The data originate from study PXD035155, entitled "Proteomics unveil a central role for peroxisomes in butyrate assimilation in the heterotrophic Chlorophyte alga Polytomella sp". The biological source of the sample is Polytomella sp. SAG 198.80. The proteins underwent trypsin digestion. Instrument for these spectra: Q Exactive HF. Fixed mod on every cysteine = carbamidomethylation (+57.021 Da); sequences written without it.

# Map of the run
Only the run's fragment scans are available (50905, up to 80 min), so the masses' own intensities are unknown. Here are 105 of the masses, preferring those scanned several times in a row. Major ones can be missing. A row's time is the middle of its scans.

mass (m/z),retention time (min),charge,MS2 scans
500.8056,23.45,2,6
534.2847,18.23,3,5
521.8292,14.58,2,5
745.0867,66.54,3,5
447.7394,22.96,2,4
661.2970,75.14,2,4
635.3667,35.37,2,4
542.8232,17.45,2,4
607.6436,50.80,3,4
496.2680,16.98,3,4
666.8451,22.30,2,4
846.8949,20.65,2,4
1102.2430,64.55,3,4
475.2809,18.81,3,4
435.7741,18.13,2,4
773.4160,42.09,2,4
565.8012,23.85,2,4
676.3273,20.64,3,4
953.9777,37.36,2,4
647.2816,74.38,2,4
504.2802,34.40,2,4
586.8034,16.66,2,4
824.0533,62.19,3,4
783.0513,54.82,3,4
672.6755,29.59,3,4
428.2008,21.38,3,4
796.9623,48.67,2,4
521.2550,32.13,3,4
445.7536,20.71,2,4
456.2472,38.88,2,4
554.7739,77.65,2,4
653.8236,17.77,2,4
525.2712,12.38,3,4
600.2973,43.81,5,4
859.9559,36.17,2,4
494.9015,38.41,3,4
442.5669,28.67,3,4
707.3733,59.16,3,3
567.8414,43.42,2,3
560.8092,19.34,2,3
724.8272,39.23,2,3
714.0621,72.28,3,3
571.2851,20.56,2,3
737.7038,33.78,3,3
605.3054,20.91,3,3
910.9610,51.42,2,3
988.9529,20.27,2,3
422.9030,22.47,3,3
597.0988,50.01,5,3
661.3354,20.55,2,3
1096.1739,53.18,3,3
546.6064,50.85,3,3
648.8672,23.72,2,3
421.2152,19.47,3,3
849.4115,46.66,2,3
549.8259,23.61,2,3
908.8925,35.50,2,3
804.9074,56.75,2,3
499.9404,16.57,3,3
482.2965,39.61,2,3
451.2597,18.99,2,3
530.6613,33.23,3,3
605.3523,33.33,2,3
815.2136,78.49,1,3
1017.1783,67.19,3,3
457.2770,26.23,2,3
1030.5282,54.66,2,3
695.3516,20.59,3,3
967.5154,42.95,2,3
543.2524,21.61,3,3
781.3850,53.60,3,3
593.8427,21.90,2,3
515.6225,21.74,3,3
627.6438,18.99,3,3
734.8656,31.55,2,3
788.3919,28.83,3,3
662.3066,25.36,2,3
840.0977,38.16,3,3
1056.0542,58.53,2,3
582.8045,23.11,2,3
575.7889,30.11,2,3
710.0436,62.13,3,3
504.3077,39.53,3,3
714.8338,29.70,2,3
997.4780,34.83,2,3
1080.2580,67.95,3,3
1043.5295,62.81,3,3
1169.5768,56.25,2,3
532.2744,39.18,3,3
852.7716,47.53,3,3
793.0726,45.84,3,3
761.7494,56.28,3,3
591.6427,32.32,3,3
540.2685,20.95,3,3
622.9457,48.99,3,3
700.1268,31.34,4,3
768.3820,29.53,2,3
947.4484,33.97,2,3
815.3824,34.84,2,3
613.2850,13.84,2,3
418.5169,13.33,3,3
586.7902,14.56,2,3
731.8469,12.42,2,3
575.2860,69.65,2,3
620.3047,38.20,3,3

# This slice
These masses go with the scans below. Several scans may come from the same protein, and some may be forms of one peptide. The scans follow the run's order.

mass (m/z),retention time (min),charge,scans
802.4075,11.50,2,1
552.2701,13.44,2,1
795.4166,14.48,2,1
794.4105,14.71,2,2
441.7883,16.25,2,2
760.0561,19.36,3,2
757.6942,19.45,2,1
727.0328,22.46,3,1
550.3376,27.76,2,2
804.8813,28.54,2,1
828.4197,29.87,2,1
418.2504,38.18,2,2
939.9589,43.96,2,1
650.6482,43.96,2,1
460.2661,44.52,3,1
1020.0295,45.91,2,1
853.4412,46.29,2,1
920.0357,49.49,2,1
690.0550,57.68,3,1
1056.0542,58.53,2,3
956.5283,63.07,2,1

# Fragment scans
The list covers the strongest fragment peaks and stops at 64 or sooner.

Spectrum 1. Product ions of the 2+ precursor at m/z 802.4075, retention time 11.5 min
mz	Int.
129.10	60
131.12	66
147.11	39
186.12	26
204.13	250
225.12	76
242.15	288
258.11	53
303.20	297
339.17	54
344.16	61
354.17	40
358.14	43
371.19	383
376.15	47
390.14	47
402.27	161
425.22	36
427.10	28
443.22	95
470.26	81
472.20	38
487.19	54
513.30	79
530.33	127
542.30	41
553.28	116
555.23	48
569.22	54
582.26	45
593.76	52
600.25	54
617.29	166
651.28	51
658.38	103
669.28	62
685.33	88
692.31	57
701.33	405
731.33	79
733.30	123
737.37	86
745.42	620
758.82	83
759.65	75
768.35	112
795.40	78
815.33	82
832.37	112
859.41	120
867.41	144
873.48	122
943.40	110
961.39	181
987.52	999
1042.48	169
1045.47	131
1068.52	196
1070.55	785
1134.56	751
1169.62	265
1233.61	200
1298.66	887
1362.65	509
Peptide call: LQEVM[Oxidation]NQSQQVVGK, secure
Marked peaks:
y1: 147.11
y2: 204.13
y3: 303.20
y4: 402.27
y5: 530.33
y6: 658.38
y7: 745.42
y8: 873.48
y9: 987.52
y10: 1134.56
y11: 1233.61
y12: 1362.65
b2: 242.15
b3: 371.19
b4: 470.26
b5: 617.29
b6: 731.33
b7: 859.41
y1-H2O: 129.10
y2-H2O: 186.12
y5-NH3: 513.30
y10-CH4SO: 1070.55
y11-CH4SO: 1169.62
y12-CH4SO: 1298.66
b2-NH3: 225.12
b3-NH3: 354.17
internal QE: 258.11
internal QSQ: 344.16
internal EVM[Oxidation]-H2O: 358.14
internal EVM[Oxidation]: 376.15
internal M[Oxidation]NQ: 390.14
internal SQQV: 443.22

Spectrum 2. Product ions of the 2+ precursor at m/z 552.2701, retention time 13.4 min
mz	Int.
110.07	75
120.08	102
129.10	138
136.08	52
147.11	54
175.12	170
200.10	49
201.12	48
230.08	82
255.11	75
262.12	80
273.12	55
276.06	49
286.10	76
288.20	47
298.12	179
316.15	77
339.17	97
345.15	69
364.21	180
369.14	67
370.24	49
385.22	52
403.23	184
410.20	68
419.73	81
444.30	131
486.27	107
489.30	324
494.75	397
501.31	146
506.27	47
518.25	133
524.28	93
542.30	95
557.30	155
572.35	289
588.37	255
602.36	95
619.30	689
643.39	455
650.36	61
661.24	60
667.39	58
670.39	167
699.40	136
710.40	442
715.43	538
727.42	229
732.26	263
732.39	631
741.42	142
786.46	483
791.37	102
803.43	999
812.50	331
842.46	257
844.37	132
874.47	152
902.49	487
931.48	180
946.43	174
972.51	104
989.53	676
Peptide call: GDGAALTDVER, secure
Marked peaks:
y1: 175.12
y3: 403.23
y4: 518.25
y5: 619.30
y6: 732.39
y7: 803.43
y8: 874.47
y9: 931.48
b3: 230.08
y3-H2O: 385.22
internal GAA: 200.10
internal TDV: 316.15

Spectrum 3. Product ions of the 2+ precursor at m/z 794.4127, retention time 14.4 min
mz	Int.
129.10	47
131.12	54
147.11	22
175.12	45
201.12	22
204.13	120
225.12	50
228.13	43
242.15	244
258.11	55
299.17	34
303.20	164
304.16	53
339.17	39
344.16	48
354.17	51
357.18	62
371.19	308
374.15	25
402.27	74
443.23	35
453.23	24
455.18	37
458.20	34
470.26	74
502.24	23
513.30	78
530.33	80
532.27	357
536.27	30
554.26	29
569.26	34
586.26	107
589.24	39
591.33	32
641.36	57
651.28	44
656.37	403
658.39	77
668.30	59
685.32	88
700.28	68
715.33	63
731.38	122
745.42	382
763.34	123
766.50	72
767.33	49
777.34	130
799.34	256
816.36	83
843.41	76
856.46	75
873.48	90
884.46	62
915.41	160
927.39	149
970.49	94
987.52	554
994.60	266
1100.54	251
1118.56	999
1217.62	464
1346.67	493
Relative to scan 1, the neutral mass is about 15.99 Da lighter. Recurring here: scan 1's y2, y3, y4, y5, y6, y7, y8 and y9. Moved by the same mass: scan 1's b7 to 843.41, y10 to 1118.56, y11 to 1217.62, y12 to 1346.67.
Peptide call: LQEVMNQSQQVVGK, secure
Marked peaks:
y1: 147.11
y2: 204.13
y3: 303.20
y4: 402.27
y5: 530.33
y6: 658.39
y7: 745.42
y8: 873.48
y9: 987.52
y10: 1118.56
y11: 1217.62
y12: 1346.67
b2: 242.15
b3: 371.19
b4: 470.26
b7: 843.41
y1-H2O: 129.10
y5-NH3: 513.30
y6-NH3: 641.36
y8-NH3: 856.46
y9-NH3: 970.49
y10-H2O: 1100.54
b2-NH3: 225.12
b3-NH3: 354.17
b4-NH3: 453.23
internal QV: 228.13
internal QE: 258.11
internal QEV-H2O: 339.17
internal QSQ: 344.16
internal QEV: 357.18
internal MNQ: 374.15
internal SQQV: 443.23
internal NQSQ: 458.20

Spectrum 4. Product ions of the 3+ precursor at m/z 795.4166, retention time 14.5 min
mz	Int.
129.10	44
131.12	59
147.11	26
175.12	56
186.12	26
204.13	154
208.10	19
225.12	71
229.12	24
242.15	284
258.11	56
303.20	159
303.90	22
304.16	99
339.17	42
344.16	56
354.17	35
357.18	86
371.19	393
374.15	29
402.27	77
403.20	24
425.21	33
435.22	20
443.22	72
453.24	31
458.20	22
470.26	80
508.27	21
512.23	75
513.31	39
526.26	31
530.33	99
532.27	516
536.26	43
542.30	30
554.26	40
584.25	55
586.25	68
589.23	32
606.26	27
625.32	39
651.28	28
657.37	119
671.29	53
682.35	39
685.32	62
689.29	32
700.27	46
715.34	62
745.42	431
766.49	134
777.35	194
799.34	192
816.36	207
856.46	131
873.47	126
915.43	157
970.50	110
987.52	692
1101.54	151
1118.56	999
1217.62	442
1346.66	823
Peptide call: QYKTEKLQEVM[Oxidation]NQSQQVVGK picked at isotope +3, probable
Marked peaks:
y1: 147.11
y2: 204.13
y3: 303.20
y4: 402.27
y5: 530.33
y7: 745.42
y8: 873.47
y9: 987.52
y1-H2O: 129.10
y2-H2O: 186.12
y5-NH3: 513.31
y8-NH3: 856.46
y9-NH3: 970.50
y19-NH3++: 1118.56
b3-NH3: 403.20
internal QEV-H2O: 339.17
internal QSQ: 344.16
internal QEV: 357.18
internal LQE: 371.19
internal SQQV: 443.22
internal NQSQ: 458.20
internal LQEV: 470.26

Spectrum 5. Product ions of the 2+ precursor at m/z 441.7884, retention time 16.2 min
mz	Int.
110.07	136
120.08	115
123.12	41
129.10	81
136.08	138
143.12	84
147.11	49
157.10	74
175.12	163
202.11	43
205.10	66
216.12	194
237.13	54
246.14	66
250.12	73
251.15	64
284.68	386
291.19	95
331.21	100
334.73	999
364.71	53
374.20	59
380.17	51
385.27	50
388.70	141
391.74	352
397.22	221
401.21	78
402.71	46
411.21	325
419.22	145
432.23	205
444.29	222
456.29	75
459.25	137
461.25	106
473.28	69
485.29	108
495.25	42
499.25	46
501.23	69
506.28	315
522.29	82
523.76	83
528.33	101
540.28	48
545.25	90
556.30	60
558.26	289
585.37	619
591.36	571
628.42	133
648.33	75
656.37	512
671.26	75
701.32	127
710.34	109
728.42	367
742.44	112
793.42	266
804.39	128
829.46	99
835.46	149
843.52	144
Peptide call: unknown

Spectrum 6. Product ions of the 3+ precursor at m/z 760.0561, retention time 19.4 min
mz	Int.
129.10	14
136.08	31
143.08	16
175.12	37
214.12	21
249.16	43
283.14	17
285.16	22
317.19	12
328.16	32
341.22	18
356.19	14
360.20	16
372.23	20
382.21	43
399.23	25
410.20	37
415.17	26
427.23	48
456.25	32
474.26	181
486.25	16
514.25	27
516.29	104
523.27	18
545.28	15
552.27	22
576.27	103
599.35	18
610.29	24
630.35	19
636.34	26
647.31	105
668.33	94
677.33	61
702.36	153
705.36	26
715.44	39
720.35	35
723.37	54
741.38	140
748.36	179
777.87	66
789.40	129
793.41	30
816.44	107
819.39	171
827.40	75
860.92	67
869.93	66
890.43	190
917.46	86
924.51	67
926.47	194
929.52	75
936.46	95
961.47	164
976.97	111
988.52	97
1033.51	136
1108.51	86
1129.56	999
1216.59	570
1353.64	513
Peptide call: AAANVINTAVHSPAAAATAGQESR, secure
Marked peaks:
y1: 175.12
y5: 576.27
y6: 647.31
y7: 748.36
y8: 819.39
y8++: 410.20
y9: 890.43
y10: 961.47
y12: 1129.56
y13: 1216.59
y14: 1353.64
y14++: 677.33
y18++: 869.93
y19++: 926.47
b2: 143.08
b3: 214.12
b4: 328.16
b5: 427.23
y14-H2O++: 668.33
y18-H2O++: 860.92
y19-H2O++: 917.46
b7-H2O: 636.34
internal ANV: 285.16
internal AANV: 356.19
internal PAAAA: 382.21

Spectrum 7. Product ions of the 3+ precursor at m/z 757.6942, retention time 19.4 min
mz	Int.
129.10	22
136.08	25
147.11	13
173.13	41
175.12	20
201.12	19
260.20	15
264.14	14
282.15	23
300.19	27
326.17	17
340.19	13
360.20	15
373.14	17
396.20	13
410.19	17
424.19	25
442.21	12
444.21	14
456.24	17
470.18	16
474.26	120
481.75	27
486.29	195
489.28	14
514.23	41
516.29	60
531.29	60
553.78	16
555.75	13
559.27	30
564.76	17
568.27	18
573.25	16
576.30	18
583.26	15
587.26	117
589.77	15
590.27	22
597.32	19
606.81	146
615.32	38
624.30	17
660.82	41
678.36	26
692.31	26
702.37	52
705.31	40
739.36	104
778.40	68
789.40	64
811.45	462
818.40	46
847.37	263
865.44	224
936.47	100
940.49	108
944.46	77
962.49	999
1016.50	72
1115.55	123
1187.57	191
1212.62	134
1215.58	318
Peptide call: TQGHYPYPTTYPSTTSLNSR, probable
Marked peaks:
y1: 175.12
y4: 489.28
y5: 576.30
y7: 778.40
y8: 865.44
y9: 962.49
y9++: 481.75
b4: 424.19
b5: 587.26
b7: 847.37
b9-H2O++: 514.23
b10-H2O++: 564.76
a4: 396.20
imm. Y: 136.08

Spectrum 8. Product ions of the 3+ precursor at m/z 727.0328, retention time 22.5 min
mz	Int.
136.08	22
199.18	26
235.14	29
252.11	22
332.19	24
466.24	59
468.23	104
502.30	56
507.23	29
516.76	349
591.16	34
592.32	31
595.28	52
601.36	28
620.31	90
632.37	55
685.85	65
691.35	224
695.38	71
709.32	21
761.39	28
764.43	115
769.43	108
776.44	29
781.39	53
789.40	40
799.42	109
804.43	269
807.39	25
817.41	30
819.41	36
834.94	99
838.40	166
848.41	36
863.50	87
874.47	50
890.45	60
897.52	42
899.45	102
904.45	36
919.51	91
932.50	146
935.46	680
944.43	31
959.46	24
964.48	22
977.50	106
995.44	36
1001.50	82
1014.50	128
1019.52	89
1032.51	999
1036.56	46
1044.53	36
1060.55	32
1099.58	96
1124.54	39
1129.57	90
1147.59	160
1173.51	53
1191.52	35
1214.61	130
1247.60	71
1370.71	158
Peptide call: GGGPTHLAIQSQPPGSVEGSFR, secure
Marked peaks:
y4: 466.24
y5: 595.28
y7: 781.39
y8: 838.40
y9: 935.46
y9++: 468.23
y10: 1032.51
y10++: 516.76
y12: 1247.60
b6: 507.23
b7: 620.31
b8: 691.35
b9: 804.43
b10: 932.50
b11: 1019.52
b12: 1147.59
y10-H2O: 1014.50
b11-H2O: 1001.50
b12-H2O: 1129.57
a7: 592.32
a9: 776.44

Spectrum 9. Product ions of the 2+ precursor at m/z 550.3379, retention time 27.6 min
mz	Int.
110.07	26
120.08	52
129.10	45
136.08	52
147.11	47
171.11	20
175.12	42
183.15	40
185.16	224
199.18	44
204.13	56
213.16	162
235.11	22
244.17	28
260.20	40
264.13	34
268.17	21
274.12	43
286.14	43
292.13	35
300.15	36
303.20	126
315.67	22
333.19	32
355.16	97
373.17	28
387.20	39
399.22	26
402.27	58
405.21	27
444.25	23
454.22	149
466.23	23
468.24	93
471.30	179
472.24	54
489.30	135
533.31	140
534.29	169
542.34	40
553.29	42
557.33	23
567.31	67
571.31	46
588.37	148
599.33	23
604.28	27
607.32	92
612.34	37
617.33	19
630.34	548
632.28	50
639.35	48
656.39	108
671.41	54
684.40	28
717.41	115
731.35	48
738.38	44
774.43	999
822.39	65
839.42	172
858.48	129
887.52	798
Peptide call: unidentified

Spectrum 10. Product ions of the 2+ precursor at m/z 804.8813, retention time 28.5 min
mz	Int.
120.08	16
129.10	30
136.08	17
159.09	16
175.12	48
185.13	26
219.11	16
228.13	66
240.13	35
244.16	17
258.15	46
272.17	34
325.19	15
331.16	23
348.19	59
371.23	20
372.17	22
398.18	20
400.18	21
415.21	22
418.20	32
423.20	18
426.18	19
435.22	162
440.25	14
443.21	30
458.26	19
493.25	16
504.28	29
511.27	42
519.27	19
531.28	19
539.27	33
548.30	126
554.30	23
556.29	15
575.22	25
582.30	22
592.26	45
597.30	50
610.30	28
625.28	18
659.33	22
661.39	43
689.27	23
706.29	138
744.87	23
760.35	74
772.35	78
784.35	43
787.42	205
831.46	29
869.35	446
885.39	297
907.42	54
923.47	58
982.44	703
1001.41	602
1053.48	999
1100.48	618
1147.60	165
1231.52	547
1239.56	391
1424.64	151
Peptide call: LAANWALYNCQER, secure
Marked peaks:
y1: 175.12
y5: 706.29
y6: 869.35
y7: 982.44
y8: 1053.48
y9: 1239.56
y11: 1424.64
b2: 185.13
b5: 556.29
y4-NH3: 575.22
y5-NH3: 689.27
y6-H2O++: 426.18
b5-NH3: 539.27
b6-NH3: 610.30
internal ANW: 372.17
imm. Y: 136.08
imm. W: 159.09

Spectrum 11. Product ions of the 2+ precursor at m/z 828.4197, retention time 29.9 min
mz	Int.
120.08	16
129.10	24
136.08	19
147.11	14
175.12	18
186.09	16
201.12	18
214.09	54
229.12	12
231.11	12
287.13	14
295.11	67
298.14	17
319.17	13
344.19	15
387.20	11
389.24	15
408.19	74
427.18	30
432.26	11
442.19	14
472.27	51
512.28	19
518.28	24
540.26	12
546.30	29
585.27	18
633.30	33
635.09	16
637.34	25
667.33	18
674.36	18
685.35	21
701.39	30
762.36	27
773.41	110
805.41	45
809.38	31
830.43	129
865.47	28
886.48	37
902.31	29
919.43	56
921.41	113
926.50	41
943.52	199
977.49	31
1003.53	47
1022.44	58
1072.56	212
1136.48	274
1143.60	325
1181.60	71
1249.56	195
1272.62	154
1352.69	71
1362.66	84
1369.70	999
Peptide call: NATPEAELGNLNIGSR, secure
Marked peaks:
y1: 175.12
y3: 319.17
y4: 432.26
y5: 546.30
y7: 773.41
y8: 830.43
y9: 943.52
y9++: 472.27
y10: 1072.56
y11: 1143.60
y12: 1272.62
y13: 1369.70
y13++: 685.35
b2: 186.09
b3: 287.13
y9-NH3: 926.50
y13-NH3: 1352.69
b8-NH3: 809.38
internal PEA: 298.14
internal PEAE: 427.18
internal PEAEL: 540.26

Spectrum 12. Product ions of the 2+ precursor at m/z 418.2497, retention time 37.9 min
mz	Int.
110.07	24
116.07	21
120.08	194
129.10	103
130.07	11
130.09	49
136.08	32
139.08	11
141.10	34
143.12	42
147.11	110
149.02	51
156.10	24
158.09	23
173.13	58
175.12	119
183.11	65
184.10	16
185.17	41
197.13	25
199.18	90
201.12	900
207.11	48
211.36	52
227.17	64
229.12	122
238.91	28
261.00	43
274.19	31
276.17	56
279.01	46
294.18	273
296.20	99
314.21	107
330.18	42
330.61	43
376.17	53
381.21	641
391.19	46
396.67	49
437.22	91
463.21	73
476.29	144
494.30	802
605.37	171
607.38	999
Peptide call: DILLYAK, probable
Marked peaks:
y1: 147.11
y3: 381.21
y4: 494.30
y5: 607.38
b2: 229.12
y1-H2O: 129.10
y1-NH3: 130.09
y4-H2O: 476.29
a2: 201.12
a3: 314.21
internal IL-CO: 199.18
internal IL: 227.17
imm. Y: 136.08

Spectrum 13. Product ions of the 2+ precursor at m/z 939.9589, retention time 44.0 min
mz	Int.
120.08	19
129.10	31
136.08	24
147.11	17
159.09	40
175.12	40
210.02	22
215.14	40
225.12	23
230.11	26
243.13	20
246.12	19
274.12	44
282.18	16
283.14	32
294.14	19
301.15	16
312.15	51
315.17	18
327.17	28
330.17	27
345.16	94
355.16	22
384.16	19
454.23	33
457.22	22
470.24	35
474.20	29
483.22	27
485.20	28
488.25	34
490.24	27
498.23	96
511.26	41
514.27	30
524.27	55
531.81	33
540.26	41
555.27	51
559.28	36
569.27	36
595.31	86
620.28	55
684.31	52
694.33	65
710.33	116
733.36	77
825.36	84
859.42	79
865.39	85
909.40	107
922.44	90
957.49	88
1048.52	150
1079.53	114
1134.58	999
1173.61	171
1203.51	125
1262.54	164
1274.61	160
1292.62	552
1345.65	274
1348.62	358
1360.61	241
Peptide call: EISWAGTPVIDDATFEK, secure
Marked peaks:
y1: 147.11
y4: 524.27
y5: 595.31
y6: 710.33
y7: 825.36
y10: 1134.58
y12: 1292.62
b2: 243.13
b3: 330.17
y1-H2O: 129.10
y10-NH3++: 559.28
y12-H2O: 1274.61
y13-H2O: 1345.65
b2-H2O: 225.12
b3-H2O: 312.15
b4-H2O: 498.23
b5-H2O: 569.27
a2: 215.14
internal AGT: 230.11
internal SW-CO: 246.12
internal SW: 274.12
internal AGTP: 327.17
imm. F: 120.08
imm. W: 159.09

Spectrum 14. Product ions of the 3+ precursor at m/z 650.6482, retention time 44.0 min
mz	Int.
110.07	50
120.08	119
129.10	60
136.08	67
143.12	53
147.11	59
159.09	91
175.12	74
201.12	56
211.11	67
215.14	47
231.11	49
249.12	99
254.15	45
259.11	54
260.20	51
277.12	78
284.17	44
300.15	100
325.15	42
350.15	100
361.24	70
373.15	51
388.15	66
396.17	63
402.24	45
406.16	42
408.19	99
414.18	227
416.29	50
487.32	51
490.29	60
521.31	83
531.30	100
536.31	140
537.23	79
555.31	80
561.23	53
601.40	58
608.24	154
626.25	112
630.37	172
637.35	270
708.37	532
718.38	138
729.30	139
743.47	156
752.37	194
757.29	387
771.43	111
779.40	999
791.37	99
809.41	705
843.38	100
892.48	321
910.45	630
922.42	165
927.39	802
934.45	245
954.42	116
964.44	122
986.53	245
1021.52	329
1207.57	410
Peptide call: EFHPDMIGLTGDFETIK, secure
Marked peaks:
y1: 147.11
y2: 260.20
y3: 361.24
y4: 490.29
y5: 637.35
y6: 752.37
y7: 809.41
y8: 910.45
b2: 277.12
b3: 414.18
b5: 626.25
b6: 757.29
b8: 927.39
y1-H2O: 129.10
b2-H2O: 259.11
b3-H2O: 396.17
b5-H2O: 608.24
a2: 249.12
a6: 729.30
imm. H: 110.07
imm. F: 120.08

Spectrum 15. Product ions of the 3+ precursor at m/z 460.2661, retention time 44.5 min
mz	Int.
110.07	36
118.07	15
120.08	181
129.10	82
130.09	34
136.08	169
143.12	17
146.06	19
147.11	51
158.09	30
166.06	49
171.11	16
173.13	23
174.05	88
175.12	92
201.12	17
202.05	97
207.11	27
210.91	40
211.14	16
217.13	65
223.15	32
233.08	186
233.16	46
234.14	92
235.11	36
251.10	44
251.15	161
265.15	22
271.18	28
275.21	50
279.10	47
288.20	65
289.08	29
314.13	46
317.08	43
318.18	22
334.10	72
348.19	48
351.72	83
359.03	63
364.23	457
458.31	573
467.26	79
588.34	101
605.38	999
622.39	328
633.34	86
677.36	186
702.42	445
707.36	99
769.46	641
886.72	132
Peptide call: IHLPDTPFGLLR, secure
Marked peaks:
y1: 175.12
y2: 288.20
y4: 458.31
y5: 605.38
y6: 702.42
y6++: 351.72
b2: 251.15
b3: 364.23
b6: 677.36
y1-NH3: 158.09
y2-NH3: 271.18
a2: 223.15
internal GL-CO: 143.12
internal GL: 171.11
internal LP: 211.14
internal FGL: 318.18
imm. H: 110.07
imm. F: 120.08

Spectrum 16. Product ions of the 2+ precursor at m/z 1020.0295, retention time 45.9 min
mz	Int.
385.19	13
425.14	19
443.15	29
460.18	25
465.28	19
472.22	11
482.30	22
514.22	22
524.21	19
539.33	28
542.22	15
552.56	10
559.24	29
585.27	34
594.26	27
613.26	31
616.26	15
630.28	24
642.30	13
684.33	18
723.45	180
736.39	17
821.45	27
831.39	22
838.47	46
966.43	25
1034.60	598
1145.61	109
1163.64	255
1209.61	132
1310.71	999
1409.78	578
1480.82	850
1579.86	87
Peptide call: SSGGGNVAVFEPVDALGPPLR, secure
Marked peaks:
y4: 482.30
y5: 539.33
y7: 723.45
y8: 838.47
y10: 1034.60
y11: 1163.64
y12: 1310.71
y13: 1409.78
y14: 1480.82
y15: 1579.86
b6: 460.18
b7: 559.24
b8: 630.28
y4-NH3: 465.28
y8-NH3: 821.45
y11-H2O: 1145.61
b6-NH3: 443.15
b7-NH3: 542.22
b8-NH3: 613.26

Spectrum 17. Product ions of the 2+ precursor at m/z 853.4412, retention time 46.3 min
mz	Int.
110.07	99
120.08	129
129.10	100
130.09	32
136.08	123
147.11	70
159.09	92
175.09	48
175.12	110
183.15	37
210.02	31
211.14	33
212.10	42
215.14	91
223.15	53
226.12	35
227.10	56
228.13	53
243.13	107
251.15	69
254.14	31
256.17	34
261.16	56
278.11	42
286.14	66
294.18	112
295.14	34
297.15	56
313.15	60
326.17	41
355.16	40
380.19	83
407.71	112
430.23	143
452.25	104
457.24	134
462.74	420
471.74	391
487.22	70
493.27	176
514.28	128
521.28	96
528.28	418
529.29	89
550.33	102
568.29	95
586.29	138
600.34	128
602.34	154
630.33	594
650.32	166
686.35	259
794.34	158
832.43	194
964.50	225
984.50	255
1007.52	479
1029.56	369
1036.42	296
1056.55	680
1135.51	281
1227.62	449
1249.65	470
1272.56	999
Peptide call: EIVHGNPLFLEYFK, probable
Marked peaks:
y1: 147.11
y2: 294.18
y3: 457.24
y4: 586.29
y10: 1227.62
b2: 243.13
b6: 650.32
b9: 1007.52
b11: 1249.65
y1-H2O: 129.10
y1-NH3: 130.09
a2: 215.14
internal PLFLE: 600.34
imm. H: 110.07
imm. F: 120.08
imm. Y: 136.08

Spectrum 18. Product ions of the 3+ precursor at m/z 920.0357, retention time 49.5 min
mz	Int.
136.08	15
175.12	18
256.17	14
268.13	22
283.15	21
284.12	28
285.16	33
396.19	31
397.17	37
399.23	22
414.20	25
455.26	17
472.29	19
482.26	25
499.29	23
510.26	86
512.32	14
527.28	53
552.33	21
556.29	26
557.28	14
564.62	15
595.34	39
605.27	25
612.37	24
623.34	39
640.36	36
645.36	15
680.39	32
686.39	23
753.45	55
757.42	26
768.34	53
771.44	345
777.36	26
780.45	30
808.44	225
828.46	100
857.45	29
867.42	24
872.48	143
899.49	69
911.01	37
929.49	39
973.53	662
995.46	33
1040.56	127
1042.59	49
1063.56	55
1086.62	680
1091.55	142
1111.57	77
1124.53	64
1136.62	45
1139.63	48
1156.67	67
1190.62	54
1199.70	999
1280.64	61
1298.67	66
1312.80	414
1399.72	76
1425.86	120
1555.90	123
Peptide call: no peptide assigned

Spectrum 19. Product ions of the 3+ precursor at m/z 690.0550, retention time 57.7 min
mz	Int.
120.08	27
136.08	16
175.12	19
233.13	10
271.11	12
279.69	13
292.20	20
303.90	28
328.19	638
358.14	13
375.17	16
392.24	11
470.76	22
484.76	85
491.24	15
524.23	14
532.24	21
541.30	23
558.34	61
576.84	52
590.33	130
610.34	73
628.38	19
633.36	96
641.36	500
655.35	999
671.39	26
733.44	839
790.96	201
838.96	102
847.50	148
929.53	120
Peptide call: NPYIDPINILQTEILRR, probable
Marked peaks:
y1: 175.12
y10++: 628.38
y12++: 733.44
y13++: 790.96
y14++: 847.50
b3: 375.17
b3-NH3: 358.14
imm. Y: 136.08

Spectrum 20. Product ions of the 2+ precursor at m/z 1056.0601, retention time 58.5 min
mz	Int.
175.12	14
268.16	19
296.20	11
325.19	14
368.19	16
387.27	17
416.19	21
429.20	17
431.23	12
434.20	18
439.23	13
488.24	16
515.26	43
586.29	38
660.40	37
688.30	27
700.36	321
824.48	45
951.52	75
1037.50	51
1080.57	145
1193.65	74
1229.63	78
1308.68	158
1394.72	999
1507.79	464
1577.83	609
Peptide call: FGTAGVAISNLEQYTTAVLR, probable
Marked peaks:
y1: 175.12
y3: 387.27
y6: 660.40
y8: 951.52
y9: 1080.57
y10: 1193.65
y12: 1394.72
b5: 434.20
b5-H2O: 416.19
b6-H2O: 515.26
b7-H2O: 586.29

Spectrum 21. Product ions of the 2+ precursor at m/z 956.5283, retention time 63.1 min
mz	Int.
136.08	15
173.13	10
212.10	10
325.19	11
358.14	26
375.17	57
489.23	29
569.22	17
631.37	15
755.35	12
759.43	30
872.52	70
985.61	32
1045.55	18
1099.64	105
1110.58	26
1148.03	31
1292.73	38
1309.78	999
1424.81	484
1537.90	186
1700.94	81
Peptide call: NPYIDPINILQTEILR, secure
Marked peaks:
y5: 631.37
y6: 759.43
y7: 872.52
y8: 985.61
y9: 1099.64
y11: 1309.78
y12: 1424.81
y13: 1537.90
y14: 1700.94
b2: 212.10
b3: 375.17
b3-NH3: 358.14
internal PIN: 325.19
internal PYID: 489.23
imm. Y: 136.08

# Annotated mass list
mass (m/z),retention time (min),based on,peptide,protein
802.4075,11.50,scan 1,LQEVM[Oxidation]NQSQQVVGK,Thioredoxin domain-containing protein (A0A7S0UJQ5)
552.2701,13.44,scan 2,GDGAALTDVER,Inositol hexakisphosphate and diphosphoinositol-pentakisphosphate kinase (A0A7S0UVY2)
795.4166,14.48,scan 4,QYKTEKLQEVM[Oxidation]NQSQQVVGK picked at isotope +3,Thioredoxin domain-containing protein (A0A7S0UJQ5)
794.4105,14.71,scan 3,LQEVMNQSQQVVGK,Thioredoxin domain-containing protein (A0A7S0UJQ5)
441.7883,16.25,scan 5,unlabelled,-
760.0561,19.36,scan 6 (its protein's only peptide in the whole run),AAANVINTAVHSPAAAATAGQESR,Survival protein SurE-like phosphatase/nucleotidase domain-containing protein (A0A7S0YEY7) (rests on one peptide)
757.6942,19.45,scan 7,TQGHYPYPTTYPSTTSLNSR,Phosphoenolpyruvate carboxylase (A0A7S0V6Q7)
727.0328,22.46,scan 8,GGGPTHLAIQSQPPGSVEGSFR,Phosphoenolpyruvate carboxylase (A0A7S0V6Q7)
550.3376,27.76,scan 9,unlabelled,-
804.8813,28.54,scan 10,LAANWALYNCQER,Phosphoenolpyruvate carboxylase (A0A7S0V6Q7)
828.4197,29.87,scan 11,NATPEAELGNLNIGSR,Phosphoenolpyruvate carboxylase (A0A7S0V6Q7)
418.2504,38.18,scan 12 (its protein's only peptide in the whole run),DILLYAK,Exostosin GT47 domain-containing protein (A0A7S0VG85) (rests on one peptide)
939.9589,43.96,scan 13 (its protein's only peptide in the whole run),EISWAGTPVIDDATFEK,Uncharacterized protein (A0A7S0UU72) (rests on one peptide)
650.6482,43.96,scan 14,EFHPDMIGLTGDFETIK,Thioredoxin domain-containing protein (A0A7S0UJQ5)
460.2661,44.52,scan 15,IHLPDTPFGLLR,Inositol hexakisphosphate and diphosphoinositol-pentakisphosphate kinase (A0A7S0UVY2)
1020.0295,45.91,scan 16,SSGGGNVAVFEPVDALGPPLR,Phosphoenolpyruvate carboxylase (A0A7S0V6Q7)
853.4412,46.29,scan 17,EIVHGNPLFLEYFK,Phosphoenolpyruvate carboxylase (A0A7S0V6Q7)
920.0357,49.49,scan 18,unlabelled,-
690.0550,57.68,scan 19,NPYIDPINILQTEILRR,Phosphoenolpyruvate carboxylase (A0A7S0V6Q7)
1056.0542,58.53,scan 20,FGTAGVAISNLEQYTTAVLR,Phosphoenolpyruvate carboxylase (A0A7S0V6Q7)
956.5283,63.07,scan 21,NPYIDPINILQTEILR,Phosphoenolpyruvate carboxylase (A0A7S0V6Q7)

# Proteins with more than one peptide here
- Scans 1, 3, 4 and 14: 3 peptides of Thioredoxin domain-containing protein (PPAR00522_LOCUS1046, A0A7S0UJQ5, Polytomella parva). These scans cover residues 79-98 and 183-199 of its 278 residues.
- Scans 2 and 15: 2 peptides of Inositol hexakisphosphate and diphosphoinositol-pentakisphosphate kinase (PPAR00522_LOCUS9861, A0A7S0UVY2, Polytomella parva). These scans cover residues 32-43 and 513-523 of its 615 residues.
- Scans 7, 8, 10, 11, 16, 17, 19, 20 and 21: 9 peptides of Phosphoenolpyruvate carboxylase (PPAR00522_LOCUS15599, A0A7S0V6Q7, Polytomella parva). These scans cover residues 17-57, 112-124, 149-170, 182-201, 232-261 and 397-413 of its 442 residues.